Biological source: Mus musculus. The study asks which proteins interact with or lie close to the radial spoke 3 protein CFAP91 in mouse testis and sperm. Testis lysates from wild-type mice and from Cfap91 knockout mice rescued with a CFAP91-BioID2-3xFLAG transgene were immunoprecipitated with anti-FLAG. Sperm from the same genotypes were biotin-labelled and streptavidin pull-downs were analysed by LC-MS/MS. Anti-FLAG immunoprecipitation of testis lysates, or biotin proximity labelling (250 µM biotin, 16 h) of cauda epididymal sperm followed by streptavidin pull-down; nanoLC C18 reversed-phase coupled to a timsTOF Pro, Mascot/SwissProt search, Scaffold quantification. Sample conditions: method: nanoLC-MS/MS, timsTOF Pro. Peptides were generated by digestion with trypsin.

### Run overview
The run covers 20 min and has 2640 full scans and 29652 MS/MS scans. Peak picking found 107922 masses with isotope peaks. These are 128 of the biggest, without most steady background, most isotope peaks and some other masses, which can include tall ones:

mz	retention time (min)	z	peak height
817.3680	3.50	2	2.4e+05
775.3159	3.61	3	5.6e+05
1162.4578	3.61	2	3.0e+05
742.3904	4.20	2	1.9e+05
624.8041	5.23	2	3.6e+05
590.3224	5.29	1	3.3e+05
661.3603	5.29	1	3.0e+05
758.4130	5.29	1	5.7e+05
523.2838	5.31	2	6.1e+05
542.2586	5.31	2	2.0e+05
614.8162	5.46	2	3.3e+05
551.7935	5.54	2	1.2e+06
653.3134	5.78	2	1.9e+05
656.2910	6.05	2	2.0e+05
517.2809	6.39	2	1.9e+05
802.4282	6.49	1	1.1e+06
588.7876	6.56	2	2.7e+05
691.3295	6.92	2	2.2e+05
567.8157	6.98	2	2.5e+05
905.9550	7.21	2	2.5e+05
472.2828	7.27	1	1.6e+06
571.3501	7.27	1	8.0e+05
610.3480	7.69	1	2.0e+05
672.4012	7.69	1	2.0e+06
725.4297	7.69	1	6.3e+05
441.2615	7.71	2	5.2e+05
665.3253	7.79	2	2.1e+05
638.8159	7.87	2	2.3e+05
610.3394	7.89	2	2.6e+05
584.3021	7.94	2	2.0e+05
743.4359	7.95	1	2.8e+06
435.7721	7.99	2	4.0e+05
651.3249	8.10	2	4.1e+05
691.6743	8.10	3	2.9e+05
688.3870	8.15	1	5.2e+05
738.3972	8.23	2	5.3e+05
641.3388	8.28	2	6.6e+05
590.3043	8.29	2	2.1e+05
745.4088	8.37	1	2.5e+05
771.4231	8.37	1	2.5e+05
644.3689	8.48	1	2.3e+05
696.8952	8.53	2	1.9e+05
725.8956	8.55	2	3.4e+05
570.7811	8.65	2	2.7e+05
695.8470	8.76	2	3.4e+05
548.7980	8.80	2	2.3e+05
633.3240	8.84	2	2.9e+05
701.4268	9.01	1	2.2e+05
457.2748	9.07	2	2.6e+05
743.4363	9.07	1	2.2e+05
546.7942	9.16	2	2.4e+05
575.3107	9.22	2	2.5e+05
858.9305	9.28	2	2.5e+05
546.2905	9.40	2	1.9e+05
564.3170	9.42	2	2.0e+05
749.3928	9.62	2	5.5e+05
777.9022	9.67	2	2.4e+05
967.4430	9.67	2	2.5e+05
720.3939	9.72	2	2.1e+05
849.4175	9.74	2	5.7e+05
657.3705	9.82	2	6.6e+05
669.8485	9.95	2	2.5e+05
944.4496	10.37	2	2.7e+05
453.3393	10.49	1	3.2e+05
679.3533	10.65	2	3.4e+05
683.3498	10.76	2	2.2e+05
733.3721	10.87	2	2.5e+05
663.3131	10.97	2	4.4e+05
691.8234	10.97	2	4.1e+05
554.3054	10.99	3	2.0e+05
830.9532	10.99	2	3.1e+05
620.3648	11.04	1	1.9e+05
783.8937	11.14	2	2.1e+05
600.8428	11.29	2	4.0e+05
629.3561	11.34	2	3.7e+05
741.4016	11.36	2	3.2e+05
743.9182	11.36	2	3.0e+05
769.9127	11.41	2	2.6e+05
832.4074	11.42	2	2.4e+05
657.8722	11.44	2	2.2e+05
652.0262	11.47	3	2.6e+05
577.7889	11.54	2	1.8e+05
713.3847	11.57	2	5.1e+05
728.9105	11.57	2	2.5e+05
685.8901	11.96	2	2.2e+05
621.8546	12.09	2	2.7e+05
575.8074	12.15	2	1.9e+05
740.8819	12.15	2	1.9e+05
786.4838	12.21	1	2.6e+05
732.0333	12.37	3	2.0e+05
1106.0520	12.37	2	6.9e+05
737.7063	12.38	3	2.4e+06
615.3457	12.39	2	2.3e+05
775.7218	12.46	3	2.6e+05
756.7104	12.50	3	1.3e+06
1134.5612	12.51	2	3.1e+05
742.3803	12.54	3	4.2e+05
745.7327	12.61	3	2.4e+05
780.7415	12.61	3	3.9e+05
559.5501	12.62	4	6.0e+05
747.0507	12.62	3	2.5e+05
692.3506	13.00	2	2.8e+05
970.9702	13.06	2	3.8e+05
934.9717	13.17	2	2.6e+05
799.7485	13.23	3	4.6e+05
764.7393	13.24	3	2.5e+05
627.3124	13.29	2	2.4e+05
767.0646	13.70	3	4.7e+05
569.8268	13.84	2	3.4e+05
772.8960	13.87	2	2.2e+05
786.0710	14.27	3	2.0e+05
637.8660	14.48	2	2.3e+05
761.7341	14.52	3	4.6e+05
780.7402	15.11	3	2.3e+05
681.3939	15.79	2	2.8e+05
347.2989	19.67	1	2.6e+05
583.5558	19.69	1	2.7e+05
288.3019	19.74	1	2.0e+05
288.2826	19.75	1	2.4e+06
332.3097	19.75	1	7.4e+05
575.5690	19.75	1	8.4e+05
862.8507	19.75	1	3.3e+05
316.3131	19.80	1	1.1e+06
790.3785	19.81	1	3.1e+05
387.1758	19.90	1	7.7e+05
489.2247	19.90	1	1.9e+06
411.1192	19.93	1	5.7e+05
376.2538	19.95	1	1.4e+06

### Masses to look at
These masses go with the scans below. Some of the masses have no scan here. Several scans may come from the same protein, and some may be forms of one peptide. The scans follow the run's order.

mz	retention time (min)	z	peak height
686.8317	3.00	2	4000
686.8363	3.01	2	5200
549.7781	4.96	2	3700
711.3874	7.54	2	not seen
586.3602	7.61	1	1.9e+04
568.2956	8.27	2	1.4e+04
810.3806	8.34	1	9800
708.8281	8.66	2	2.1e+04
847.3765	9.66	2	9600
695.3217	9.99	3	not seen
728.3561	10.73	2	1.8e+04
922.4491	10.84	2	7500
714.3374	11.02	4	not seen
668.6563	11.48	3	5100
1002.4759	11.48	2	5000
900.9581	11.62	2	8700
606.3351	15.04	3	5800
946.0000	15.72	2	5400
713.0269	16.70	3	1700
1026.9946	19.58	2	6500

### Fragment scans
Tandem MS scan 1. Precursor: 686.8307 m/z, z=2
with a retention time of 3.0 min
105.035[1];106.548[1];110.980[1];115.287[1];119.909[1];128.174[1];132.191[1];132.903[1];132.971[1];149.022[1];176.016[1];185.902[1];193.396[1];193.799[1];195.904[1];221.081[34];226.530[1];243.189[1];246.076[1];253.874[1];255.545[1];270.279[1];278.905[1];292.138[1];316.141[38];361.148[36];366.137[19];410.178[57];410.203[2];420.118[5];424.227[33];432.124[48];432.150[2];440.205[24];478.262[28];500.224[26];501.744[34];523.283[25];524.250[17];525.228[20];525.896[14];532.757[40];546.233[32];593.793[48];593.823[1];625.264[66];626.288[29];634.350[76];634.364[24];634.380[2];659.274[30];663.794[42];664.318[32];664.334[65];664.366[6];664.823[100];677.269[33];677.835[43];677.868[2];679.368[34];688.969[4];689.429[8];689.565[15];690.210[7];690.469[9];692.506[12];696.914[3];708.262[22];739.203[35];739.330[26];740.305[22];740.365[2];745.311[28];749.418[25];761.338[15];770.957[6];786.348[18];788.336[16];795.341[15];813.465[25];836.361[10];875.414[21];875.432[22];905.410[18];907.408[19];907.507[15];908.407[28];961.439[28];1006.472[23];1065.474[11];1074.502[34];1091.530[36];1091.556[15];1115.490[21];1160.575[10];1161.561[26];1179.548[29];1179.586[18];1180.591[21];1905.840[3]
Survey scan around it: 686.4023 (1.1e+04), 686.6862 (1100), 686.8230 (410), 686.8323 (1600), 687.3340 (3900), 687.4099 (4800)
Fragment matches: no ion series assigned
Rank 1: no reliable match

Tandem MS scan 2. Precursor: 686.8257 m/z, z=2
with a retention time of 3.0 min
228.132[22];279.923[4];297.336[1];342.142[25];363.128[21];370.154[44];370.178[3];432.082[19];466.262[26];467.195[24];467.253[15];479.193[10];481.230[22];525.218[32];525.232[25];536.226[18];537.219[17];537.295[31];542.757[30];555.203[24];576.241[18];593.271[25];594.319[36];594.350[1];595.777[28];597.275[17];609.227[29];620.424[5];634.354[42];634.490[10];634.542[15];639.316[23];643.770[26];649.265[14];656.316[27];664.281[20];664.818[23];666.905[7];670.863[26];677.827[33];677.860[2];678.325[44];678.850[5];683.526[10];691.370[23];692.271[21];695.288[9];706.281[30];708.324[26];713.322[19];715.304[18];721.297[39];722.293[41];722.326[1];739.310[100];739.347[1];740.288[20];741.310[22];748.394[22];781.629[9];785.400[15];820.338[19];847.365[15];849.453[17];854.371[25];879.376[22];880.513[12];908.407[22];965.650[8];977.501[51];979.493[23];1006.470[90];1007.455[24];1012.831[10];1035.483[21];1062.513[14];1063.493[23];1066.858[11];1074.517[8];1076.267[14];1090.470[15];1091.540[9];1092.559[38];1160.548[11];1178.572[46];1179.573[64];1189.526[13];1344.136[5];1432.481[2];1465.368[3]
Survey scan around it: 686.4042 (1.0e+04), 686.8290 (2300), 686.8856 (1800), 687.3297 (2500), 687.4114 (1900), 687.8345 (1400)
Fragment matches: y4+ = 466.26, y5+ +A = 537.30, y6+ +P = 634.35, y7+ +N = 748.39, y8+ +T = 849.45, y9+ +Q = 977.50, y10+ +N = 1091.54, y11+ +S = 1178.57, b6+ = 739.31, b6++ = 370.15, b9+ +PAV = 1006.47, b10+ +G = 1063.49, y10-NH3+ = 1074.52, y11-H2O+ = 1160.55, b6-H2O+ = 721.30, b6-NH3+ = 722.29, p-H2O++ = 677.83, p-NH3++ = 678.33, internal AVG = 228.13, y11+ isotope = 1179.57
Rank 1: [+57.0215]-HSNQTNPAVGYK
How sure: about even
Other contenders: H[+57.0215]SNQTNPAVGYK [less likely]

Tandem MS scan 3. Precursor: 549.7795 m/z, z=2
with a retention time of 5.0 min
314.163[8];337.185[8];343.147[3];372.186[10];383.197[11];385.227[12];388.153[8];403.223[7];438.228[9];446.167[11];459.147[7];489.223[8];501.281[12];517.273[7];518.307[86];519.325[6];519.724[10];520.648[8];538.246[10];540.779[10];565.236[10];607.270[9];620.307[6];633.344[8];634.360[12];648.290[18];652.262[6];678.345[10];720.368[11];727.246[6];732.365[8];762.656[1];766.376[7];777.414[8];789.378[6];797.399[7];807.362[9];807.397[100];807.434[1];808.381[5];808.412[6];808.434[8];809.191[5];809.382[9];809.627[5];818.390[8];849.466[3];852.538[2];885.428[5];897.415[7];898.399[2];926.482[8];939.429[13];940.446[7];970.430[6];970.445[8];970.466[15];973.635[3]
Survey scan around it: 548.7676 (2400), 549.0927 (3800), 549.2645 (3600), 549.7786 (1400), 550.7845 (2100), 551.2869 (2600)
Fragment matches: y4+ = 518.31, y5+ +D = 633.34, y6+ +S = 720.37, y7+ +S = 807.40, y8+ +Y = 970.47, y4-NH3+ = 501.28, y7-H2O+ = 789.38, p-H2O++ = 540.78
Rank 1: KYSSDPVFR
How sure: almost certain
Other contenders: nothing close

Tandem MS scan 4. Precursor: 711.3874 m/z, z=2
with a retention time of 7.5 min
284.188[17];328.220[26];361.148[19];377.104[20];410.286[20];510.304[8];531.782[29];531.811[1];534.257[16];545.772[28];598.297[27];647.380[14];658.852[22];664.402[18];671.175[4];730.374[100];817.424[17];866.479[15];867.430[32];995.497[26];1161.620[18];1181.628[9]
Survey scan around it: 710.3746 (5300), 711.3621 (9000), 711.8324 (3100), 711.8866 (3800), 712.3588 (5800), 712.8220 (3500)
Fragment matches: y6+ = 730.37, y7+ +H = 867.43, y8+ +Q = 995.50, y10++ +TV = 598.30, b3+ +LLT = 328.22
Rank 1: LLTVQHPLEESR
How sure: highly likely
Other contenders: nothing close

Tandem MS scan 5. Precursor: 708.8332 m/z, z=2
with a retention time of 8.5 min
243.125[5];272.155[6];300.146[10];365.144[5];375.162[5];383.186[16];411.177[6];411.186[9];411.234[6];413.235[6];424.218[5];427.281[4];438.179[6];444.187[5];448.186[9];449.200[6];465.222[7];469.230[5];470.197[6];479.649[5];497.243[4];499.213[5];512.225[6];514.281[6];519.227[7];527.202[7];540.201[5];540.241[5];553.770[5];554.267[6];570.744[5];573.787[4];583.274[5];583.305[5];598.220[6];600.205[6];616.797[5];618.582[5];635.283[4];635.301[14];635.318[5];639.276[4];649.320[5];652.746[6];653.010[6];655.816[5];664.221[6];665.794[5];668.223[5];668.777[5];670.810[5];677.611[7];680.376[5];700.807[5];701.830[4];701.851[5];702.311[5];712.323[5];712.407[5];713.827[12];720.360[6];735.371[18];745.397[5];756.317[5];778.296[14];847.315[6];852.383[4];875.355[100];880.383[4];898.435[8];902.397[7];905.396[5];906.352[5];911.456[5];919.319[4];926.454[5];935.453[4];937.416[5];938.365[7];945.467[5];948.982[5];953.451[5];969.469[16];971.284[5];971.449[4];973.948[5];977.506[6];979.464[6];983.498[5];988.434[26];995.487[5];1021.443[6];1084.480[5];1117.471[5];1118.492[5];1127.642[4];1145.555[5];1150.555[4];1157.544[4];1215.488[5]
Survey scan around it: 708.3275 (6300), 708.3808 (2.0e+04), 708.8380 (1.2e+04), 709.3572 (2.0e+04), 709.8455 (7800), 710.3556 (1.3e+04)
Fragment matches: y7+ = 735.37, y8+ +Y = 898.44, y9+ +A = 969.47, y10++ +H = 553.77, y11++ +Y = 635.30, b4+ = 519.23, b8+ = 953.45, b9+ +M = 1084.48, b8-H2O+ = 935.45, y10++ isotope = 554.27
Rank 1: FYHAYGTLMEGK
How sure: highly likely
Other contenders: nothing close

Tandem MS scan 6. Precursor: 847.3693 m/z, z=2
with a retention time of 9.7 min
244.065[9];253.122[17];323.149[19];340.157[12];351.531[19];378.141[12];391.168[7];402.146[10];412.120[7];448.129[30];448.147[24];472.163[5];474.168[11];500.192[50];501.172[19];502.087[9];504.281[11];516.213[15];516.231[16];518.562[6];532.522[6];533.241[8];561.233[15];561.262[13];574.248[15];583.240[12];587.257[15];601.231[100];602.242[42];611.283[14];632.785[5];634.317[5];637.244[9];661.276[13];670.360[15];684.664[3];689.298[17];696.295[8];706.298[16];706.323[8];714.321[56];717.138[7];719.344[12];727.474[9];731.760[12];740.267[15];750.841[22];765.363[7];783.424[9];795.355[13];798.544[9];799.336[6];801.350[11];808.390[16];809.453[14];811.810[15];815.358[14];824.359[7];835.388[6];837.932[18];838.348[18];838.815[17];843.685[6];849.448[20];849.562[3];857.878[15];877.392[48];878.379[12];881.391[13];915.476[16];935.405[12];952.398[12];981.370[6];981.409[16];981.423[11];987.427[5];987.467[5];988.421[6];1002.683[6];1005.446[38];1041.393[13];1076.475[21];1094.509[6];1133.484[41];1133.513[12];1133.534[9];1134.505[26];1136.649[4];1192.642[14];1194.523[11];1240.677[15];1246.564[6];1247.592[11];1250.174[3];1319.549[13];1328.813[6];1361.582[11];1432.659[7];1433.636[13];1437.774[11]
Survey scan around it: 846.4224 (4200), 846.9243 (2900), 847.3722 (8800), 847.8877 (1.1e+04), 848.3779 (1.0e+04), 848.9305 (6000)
Fragment matches: y3+ +SPH = 340.16, y4+ +C[+57.0215] = 500.19, y5+ +T = 601.23, y6+ +I = 714.32, y7+ +Y = 877.39, y8+ +Q = 1005.45, y9+ +A = 1076.48, y10+ +G = 1133.51, y11+ +L = 1246.56, y13+ +AD = 1432.66, b4+ = 448.15, b5+ +L = 561.23, b7+ +GA = 689.30, b11+ = 1194.52, y5-H2O+ = 583.24, y8-H2O+ = 987.43, y8-NH3+ = 988.42, b8-H2O+ = 799.34, a5+ = 533.24, p-H2O++ = 838.35
Rank 1: C[+57.0215]TADLGAQYITC[+57.0215]SPH
How sure: almost certain
Other contenders: nothing close

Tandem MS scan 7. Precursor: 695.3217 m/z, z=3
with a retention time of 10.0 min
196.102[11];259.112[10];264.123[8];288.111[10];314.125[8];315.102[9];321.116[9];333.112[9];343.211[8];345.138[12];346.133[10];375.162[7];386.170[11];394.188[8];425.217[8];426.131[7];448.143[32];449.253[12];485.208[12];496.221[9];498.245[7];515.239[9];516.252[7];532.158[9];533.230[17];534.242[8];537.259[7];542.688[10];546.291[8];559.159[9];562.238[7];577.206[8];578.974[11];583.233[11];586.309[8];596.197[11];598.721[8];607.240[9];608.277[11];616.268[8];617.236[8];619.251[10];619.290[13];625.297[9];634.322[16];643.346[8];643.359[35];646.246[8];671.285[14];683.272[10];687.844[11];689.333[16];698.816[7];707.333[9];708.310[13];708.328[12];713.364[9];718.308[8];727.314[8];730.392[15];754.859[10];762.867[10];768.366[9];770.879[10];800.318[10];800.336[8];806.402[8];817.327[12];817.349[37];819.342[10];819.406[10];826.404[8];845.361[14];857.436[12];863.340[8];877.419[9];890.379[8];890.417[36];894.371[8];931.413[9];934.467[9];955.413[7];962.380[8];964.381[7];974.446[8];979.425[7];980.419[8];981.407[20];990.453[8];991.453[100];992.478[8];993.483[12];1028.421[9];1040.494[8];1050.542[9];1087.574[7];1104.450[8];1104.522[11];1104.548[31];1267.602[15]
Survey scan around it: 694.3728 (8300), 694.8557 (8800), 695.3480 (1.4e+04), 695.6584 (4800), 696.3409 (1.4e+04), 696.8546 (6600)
Relative to scan 6, this peptide measures about 390.22 Da heavier. Recurring here: that scan's b4+. Moved by the same mass: that scan's y3+ to 730.39 (y6+ here), y4+ to 890.42 (y7+ here), y5+ to 991.45 (y8+ here), y6+ to 1104.55 (y9+ here), y7+ to 1267.60 (y10+ here).
Fragment matches: y5+ = 643.36, y6+ +S = 730.39, y7+ +C[+57.0215] = 890.42, y8+ +T = 991.45, y9+ +I = 1104.55, y10+ +Y = 1267.60, y10++ = 634.32, b4+ = 448.14, b8+ = 817.35, b9+ +Y = 980.42, y6-NH3+ = 713.36, y8-NH3+ = 974.45, y10-H2O++ = 625.30, b7-H2O+ = 671.29, b8-NH3+ = 800.32, p-H2O+++ = 689.33
Rank 1: C[+57.0215]TADLGAQYITC[+57.0215]SPHYVK
How sure: highly likely
Other contenders: nothing close

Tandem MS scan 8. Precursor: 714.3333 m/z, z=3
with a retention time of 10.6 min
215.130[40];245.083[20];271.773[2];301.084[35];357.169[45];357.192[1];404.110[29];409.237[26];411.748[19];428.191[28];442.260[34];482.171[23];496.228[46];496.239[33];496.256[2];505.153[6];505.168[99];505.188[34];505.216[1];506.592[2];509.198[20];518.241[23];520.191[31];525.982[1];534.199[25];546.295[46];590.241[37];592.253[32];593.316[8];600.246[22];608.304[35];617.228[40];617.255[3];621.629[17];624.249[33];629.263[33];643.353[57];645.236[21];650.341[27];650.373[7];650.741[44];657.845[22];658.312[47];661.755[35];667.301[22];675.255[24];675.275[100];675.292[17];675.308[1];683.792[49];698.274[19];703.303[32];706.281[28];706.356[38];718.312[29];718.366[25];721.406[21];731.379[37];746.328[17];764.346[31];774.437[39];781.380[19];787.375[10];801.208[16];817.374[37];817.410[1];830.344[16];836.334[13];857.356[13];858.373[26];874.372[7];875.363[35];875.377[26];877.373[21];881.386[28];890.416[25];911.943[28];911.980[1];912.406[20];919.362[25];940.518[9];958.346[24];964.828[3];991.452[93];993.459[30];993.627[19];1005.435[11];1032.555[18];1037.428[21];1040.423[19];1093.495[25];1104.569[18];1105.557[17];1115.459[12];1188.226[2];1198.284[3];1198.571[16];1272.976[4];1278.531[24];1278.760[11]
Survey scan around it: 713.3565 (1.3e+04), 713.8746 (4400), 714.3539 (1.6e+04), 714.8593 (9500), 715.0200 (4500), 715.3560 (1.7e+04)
Compared with scan 7, the neutral mass is about 57.03 Da heavier. Recurring here: scan 7's y5+, y7+, y8+ and y9+. Moved by the same mass: that scan's b4+ to 505.17, b8+ to 874.37.
Fragment matches: y3+ +YVK = 409.24, y4+ +H = 546.30, y5+ +P = 643.35, y7+ +C[+57.0215]S = 890.42, y8+ +T = 991.45, y8++ = 496.24, y9+ +I = 1104.57, y16++ = 911.94, b4+ = 505.17, b6+ +LG = 675.28, b7+ +A = 746.33, b8+ +Q = 874.37, b9+ +Y = 1037.43, b5-H2O+ = 600.25, b8-NH3+ = 857.36, b15-NH3++ = 858.37, a7+ = 718.31
Rank 1: [+57.0215]-C[+57.0215]TADLGAQYITC[+57.0215]SPHYVK
How sure: more likely than not
Other contenders: nothing close

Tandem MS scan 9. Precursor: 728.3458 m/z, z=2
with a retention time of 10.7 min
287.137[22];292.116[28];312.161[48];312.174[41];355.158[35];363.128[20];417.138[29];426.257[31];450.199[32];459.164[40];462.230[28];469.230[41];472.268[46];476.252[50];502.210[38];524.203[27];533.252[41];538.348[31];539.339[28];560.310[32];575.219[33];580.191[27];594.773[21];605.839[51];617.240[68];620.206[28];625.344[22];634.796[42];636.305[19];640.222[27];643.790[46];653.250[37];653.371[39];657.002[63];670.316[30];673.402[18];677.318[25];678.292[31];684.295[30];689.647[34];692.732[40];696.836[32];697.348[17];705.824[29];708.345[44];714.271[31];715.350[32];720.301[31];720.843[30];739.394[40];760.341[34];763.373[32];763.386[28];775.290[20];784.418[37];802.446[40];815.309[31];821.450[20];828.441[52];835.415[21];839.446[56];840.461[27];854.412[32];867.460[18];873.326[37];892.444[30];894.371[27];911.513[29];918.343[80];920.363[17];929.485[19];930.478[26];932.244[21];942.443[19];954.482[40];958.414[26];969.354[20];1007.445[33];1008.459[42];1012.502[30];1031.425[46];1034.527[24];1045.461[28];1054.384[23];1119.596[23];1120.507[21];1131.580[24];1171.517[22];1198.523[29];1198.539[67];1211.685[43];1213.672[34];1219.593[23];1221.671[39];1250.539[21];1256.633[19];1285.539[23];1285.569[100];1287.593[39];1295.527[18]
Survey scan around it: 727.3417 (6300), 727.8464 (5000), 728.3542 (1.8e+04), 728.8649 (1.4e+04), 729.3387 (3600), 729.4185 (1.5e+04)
Fragment matches: y2+ +HR = 312.17, y4+ +II = 538.35, y5+ +D = 653.37, y6+ +W = 839.45, y7+ +D = 954.48, y9+ +DE = 1198.54, y10+ +S = 1285.57, b4+ = 502.21, b5+ +D = 617.24, b7+ +WD = 918.34, b8+ +I = 1031.43, y7-NH3++ = 469.23, y8-H2O++ = 533.25, b3-H2O+ = 355.16, internal DWD = 417.14
Rank 1: [+57.0215]-ISDEDWDIIHR
How sure: highly likely
Other contenders: nothing close

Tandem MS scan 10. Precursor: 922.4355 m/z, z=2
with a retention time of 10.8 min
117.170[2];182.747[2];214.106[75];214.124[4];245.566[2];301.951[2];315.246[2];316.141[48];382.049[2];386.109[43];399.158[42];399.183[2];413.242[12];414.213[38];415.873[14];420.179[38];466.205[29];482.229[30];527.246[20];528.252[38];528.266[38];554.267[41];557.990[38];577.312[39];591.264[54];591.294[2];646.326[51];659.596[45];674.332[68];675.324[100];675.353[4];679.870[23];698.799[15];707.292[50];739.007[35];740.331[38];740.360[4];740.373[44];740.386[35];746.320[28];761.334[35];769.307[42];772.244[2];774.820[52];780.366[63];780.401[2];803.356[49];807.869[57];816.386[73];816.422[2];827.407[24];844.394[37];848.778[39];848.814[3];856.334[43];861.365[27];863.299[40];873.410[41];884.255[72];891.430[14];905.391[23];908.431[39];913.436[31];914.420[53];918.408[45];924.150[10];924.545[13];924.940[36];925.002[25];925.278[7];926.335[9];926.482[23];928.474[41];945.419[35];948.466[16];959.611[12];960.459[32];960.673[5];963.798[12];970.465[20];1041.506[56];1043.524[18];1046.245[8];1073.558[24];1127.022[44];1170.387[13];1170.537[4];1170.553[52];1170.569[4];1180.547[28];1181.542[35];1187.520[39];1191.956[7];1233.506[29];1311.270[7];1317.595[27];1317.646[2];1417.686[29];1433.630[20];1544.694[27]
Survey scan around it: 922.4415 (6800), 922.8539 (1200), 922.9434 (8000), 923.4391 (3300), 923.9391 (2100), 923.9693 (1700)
Fragment matches: y5+ = 577.31, y6+ +Y = 740.39, y7+ +S = 827.41, y8+ +V = 926.48, y9+ +D = 1041.51, y10+ +E = 1170.55, y11+ +F = 1317.65, y13++ +QN = 780.37, y15++ +GA = 844.39, b6+ = 674.33, b7+ +E = 803.36, b8+ +D = 918.41, p-H2O++ = 913.44
Rank 1: [+57.0215]-VGAQNFEDVSYESTLK
How sure: about even
Other contenders: nothing close

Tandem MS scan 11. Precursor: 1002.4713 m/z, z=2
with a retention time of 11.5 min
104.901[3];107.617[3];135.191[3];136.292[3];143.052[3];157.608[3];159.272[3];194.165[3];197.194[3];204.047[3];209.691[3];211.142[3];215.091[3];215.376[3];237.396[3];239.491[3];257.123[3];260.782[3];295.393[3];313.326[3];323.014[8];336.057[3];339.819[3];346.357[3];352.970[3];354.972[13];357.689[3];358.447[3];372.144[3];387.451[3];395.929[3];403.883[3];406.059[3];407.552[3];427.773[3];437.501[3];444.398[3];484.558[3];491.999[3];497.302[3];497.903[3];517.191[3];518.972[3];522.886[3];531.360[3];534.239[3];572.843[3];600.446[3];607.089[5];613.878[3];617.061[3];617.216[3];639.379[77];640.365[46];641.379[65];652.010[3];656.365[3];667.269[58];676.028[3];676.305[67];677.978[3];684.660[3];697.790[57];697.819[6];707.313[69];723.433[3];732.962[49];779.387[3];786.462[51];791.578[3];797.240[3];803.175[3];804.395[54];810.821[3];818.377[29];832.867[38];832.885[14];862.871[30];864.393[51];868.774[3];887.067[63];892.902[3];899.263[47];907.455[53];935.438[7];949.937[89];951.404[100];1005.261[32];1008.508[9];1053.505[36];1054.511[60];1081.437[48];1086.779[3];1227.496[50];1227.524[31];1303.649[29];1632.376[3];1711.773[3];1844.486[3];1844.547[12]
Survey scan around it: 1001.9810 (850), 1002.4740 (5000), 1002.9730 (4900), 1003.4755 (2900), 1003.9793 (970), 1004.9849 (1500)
Fragment matches: y7+ = 864.39, y8+ +S = 951.40, y10+ +EF = 1227.52, b6+ = 640.37
Rank 1: VLQDAIHEFSGTC[+57.0215]EELR
How sure: highly likely
Other contenders: nothing close

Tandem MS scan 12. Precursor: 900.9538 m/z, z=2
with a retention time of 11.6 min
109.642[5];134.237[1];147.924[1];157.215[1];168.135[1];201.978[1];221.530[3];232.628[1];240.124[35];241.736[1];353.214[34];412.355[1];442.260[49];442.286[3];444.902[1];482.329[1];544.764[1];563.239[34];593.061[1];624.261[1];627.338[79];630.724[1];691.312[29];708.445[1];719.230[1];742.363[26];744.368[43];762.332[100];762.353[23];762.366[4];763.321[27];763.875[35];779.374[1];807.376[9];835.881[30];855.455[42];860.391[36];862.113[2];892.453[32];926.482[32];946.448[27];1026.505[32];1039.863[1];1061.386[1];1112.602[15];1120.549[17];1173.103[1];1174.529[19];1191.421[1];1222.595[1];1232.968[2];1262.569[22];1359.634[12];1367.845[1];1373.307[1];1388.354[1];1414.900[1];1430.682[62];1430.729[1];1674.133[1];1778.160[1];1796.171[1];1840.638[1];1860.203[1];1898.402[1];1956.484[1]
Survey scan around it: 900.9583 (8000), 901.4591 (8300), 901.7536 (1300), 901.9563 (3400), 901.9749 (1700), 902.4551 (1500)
Fragment matches: y5+ = 563.24, y7+ +AQ = 762.33, y9+ +AL = 946.45, y13+ = 1359.63, y14+ +A = 1430.68, b4+ = 442.26, b6+ +NA = 627.34, b7+ +D = 742.36, b8+ +L = 855.46, b9+ +A = 926.48, y15-NH3++ = 763.88, b3-H2O+ = 353.21, p-NH3++ = 892.45
Rank 1: [+57.0215]-VTIANADLALAQGDTDR
How sure: more likely than not
Other contenders: nothing close

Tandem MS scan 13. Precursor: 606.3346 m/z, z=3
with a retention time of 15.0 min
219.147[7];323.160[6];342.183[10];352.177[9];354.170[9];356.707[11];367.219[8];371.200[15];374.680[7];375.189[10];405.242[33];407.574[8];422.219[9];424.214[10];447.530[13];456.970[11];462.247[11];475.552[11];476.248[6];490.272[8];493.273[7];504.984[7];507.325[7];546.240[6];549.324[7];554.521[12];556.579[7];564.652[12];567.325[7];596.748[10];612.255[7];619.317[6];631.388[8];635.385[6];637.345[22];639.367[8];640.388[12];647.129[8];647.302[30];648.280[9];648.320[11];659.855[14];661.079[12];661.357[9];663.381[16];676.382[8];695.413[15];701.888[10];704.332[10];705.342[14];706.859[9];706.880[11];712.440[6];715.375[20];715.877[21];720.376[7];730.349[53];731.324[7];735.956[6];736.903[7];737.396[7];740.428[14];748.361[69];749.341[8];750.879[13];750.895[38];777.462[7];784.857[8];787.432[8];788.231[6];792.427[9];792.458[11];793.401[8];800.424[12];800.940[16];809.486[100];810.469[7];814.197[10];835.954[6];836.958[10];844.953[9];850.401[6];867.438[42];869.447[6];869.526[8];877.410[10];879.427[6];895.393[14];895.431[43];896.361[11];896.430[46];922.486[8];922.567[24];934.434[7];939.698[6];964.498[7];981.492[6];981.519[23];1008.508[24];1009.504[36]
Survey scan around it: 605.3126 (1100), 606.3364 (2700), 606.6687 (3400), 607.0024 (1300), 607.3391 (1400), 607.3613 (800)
Fragment matches: b3+ +RVD = 371.20, b5+ +FE = 647.30, b6+ +T = 748.36, b6++ = 374.68, b7++ +V = 424.21, b12++ = 715.38, b13++ +A = 750.90, b14++ +V = 800.42, b15++ +A = 835.95, b3-NH3+ = 354.17, b6-H2O+ = 730.35, b6-NH3+ = 731.32, b12-NH3++ = 706.86, a5+ = 619.32, internal LPM = 342.18, b12++ isotope = 715.88
Rank 1: RVDFETVLPMLQAVAK
How sure: more likely than not
Other contenders: nothing close

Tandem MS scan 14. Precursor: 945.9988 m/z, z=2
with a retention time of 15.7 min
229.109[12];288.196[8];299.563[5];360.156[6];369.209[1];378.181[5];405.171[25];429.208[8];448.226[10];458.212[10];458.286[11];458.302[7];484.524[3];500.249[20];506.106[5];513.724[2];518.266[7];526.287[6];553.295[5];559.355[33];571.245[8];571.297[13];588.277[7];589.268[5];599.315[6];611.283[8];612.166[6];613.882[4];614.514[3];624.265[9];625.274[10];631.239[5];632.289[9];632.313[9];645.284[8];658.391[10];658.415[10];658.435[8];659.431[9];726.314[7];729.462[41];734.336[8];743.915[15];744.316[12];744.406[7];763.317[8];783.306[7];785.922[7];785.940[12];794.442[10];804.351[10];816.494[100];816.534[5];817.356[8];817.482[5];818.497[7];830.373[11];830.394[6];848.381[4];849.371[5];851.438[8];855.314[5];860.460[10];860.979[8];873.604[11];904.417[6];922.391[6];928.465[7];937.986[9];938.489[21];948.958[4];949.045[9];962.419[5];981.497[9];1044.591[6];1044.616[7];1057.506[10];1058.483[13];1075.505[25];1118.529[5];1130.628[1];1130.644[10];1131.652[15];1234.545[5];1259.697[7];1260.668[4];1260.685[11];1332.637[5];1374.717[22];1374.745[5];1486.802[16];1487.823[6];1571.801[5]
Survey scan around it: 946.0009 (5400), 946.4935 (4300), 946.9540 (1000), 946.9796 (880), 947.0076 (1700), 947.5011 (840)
Fragment matches: y4+ = 458.30, y5+ +T = 559.36, y6+ +V = 658.42, y7+ +A = 729.46, y8+ +S = 816.49, y11+ +SNI = 1130.64, y12+ +E = 1259.70, y14+ +LN = 1486.80, y14++ = 743.92, y15++ +T = 794.44, b5+ = 518.27, b6+ +N = 632.31, b8+ +ES = 848.38, b9+ +N = 962.42, b10+ +I = 1075.51, b13+ +SAV = 1332.64, y15-NH3++ = 785.92, y16-NH3++ = 851.44, b5-H2O+ = 500.25, b7-NH3+ = 744.32, b8-H2O+ = 830.37, b10-H2O+ = 1057.51, b10-NH3+ = 1058.48, y11+ isotope = 1131.65
Rank 1: TAMTLNESNISAVTGLIR
How sure: almost certain
Other contenders: nothing close

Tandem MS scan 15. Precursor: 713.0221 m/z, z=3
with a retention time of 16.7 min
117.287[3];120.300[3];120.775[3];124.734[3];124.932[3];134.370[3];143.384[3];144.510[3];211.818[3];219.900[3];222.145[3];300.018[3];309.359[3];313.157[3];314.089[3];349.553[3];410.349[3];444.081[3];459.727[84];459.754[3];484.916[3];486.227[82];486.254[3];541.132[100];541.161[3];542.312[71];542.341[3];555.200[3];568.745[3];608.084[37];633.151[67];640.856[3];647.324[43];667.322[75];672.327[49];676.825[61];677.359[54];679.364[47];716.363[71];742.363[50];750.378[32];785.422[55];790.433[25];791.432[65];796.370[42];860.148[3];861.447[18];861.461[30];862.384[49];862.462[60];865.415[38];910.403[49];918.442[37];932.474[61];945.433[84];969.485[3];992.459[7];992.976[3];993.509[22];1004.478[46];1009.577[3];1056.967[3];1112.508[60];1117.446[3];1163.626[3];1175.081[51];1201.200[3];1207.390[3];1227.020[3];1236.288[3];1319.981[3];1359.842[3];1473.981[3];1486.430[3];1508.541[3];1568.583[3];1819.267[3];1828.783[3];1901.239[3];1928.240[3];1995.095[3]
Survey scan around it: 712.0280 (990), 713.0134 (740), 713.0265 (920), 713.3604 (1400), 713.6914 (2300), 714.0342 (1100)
Fragment matches: y6+ = 790.43, y7+ +A = 861.46, y11++ = 676.83, b4+ = 486.23, b6+ +VS = 672.33, b7+ +L = 785.42, b8+ +C[+57.0215] = 945.43, b14++ = 796.37, b16-H2O++ = 918.44
Rank 1: NKQDVSLC[+57.0215]SLMALMYVHK
How sure: highly likely
Other contenders: nothing close

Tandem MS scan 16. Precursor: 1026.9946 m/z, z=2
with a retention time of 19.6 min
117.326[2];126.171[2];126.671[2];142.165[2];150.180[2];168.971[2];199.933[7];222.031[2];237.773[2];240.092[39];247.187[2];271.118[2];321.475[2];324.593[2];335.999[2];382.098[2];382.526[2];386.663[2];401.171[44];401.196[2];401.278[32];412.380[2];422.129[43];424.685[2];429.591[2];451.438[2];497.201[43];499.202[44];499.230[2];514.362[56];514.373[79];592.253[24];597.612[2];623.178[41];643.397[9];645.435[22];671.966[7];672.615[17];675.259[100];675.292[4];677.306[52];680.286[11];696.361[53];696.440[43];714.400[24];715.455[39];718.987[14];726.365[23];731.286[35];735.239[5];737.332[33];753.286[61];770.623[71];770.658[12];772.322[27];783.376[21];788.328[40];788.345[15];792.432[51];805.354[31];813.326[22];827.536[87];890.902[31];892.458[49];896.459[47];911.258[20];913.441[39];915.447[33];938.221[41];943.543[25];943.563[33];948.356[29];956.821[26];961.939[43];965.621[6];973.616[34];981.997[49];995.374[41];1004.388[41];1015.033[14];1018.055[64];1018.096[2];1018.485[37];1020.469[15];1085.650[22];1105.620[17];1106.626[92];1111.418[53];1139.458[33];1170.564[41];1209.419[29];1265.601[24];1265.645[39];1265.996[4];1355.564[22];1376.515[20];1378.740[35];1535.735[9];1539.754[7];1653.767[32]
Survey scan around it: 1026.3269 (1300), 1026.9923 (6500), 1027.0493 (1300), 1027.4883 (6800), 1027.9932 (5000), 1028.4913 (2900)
Fragment matches: y3+ +LLR = 401.28, y4+ +L = 514.37, y5+ +E = 643.40, y7+ +LA = 827.54, y9+ +YD = 1105.62, y10+ +C[+57.0215] = 1265.65, y11+ +L = 1378.74, b4+ = 401.17, b6+ +NC[+57.0215] = 675.26, b7+ +L = 788.33, b8+ +C[+57.0215] = 948.36, b9+ +Y = 1111.42, y6-H2O+ = 696.44, b5-H2O+ = 497.20, b10-NH3+ = 1209.42, p-NH3++ = 1018.49
Rank 1: SGQQNC[+57.0215]LC[+57.0215]YDLAELLLR
How sure: highly likely
Other contenders: nothing close

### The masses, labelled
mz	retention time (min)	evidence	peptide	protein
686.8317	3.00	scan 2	[+57.0215]-HSNQTNPAVGYK (site uncertain)	Ttc21b
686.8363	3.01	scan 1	unknown	-
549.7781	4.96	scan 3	KYSSDPVFR	Ttc21b
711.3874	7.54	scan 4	LLTVQHPLEESR	Scyl2
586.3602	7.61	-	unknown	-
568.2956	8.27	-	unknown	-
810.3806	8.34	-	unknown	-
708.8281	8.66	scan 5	FYHAYGTLMEGK	Ttc21b
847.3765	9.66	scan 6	C[+57.0215]TADLGAQYITC[+57.0215]SPH	Rnls
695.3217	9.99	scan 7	C[+57.0215]TADLGAQYITC[+57.0215]SPHYVK	Rnls
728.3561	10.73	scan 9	[+57.0215]-ISDEDWDIIHR	Hsd17b4
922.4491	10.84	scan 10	[+57.0215]-VGAQNFEDVSYESTLK (uncertain)	Thop1, if the peptide is right
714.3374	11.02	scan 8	[+57.0215]-C[+57.0215]TADLGAQYITC[+57.0215]SPHYVK (uncertain)	Rnls, if the peptide is right
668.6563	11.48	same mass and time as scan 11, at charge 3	VLQDAIHEFSGTC[+57.0215]EELR	Ttc21b
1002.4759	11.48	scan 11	VLQDAIHEFSGTC[+57.0215]EELR	Ttc21b
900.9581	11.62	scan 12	[+57.0215]-VTIANADLALAQGDTDR (uncertain)	Ttc21b, if the peptide is right
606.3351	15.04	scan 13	RVDFETVLPMLQAVAK (uncertain)	-
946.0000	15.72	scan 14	TAMTLNESNISAVTGLIR	Ttc21b
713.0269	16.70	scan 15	NKQDVSLC[+57.0215]SLMALMYVHK	Ttc21b
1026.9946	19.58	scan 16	SGQQNC[+57.0215]LC[+57.0215]YDLAELLLR	Ttc21b

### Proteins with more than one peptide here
- Scans 2, 3, 5, 11, 14, 15 and 16: 7 peptides of Tetratricopeptide repeat protein 21B (Ttc21b, Q0HA38). These scans cover residues 32-52, 65-82, 349-366, 638-654, 784-800 and 1259-1270 of its 1315 residues. Scan 12 may belong here too.
- Scans 6 and 7: 2 peptides of Renalase (Rnls, A7RDN6). These scans cover residues 54-71 of its 342 residues. Scan 8 may belong here too.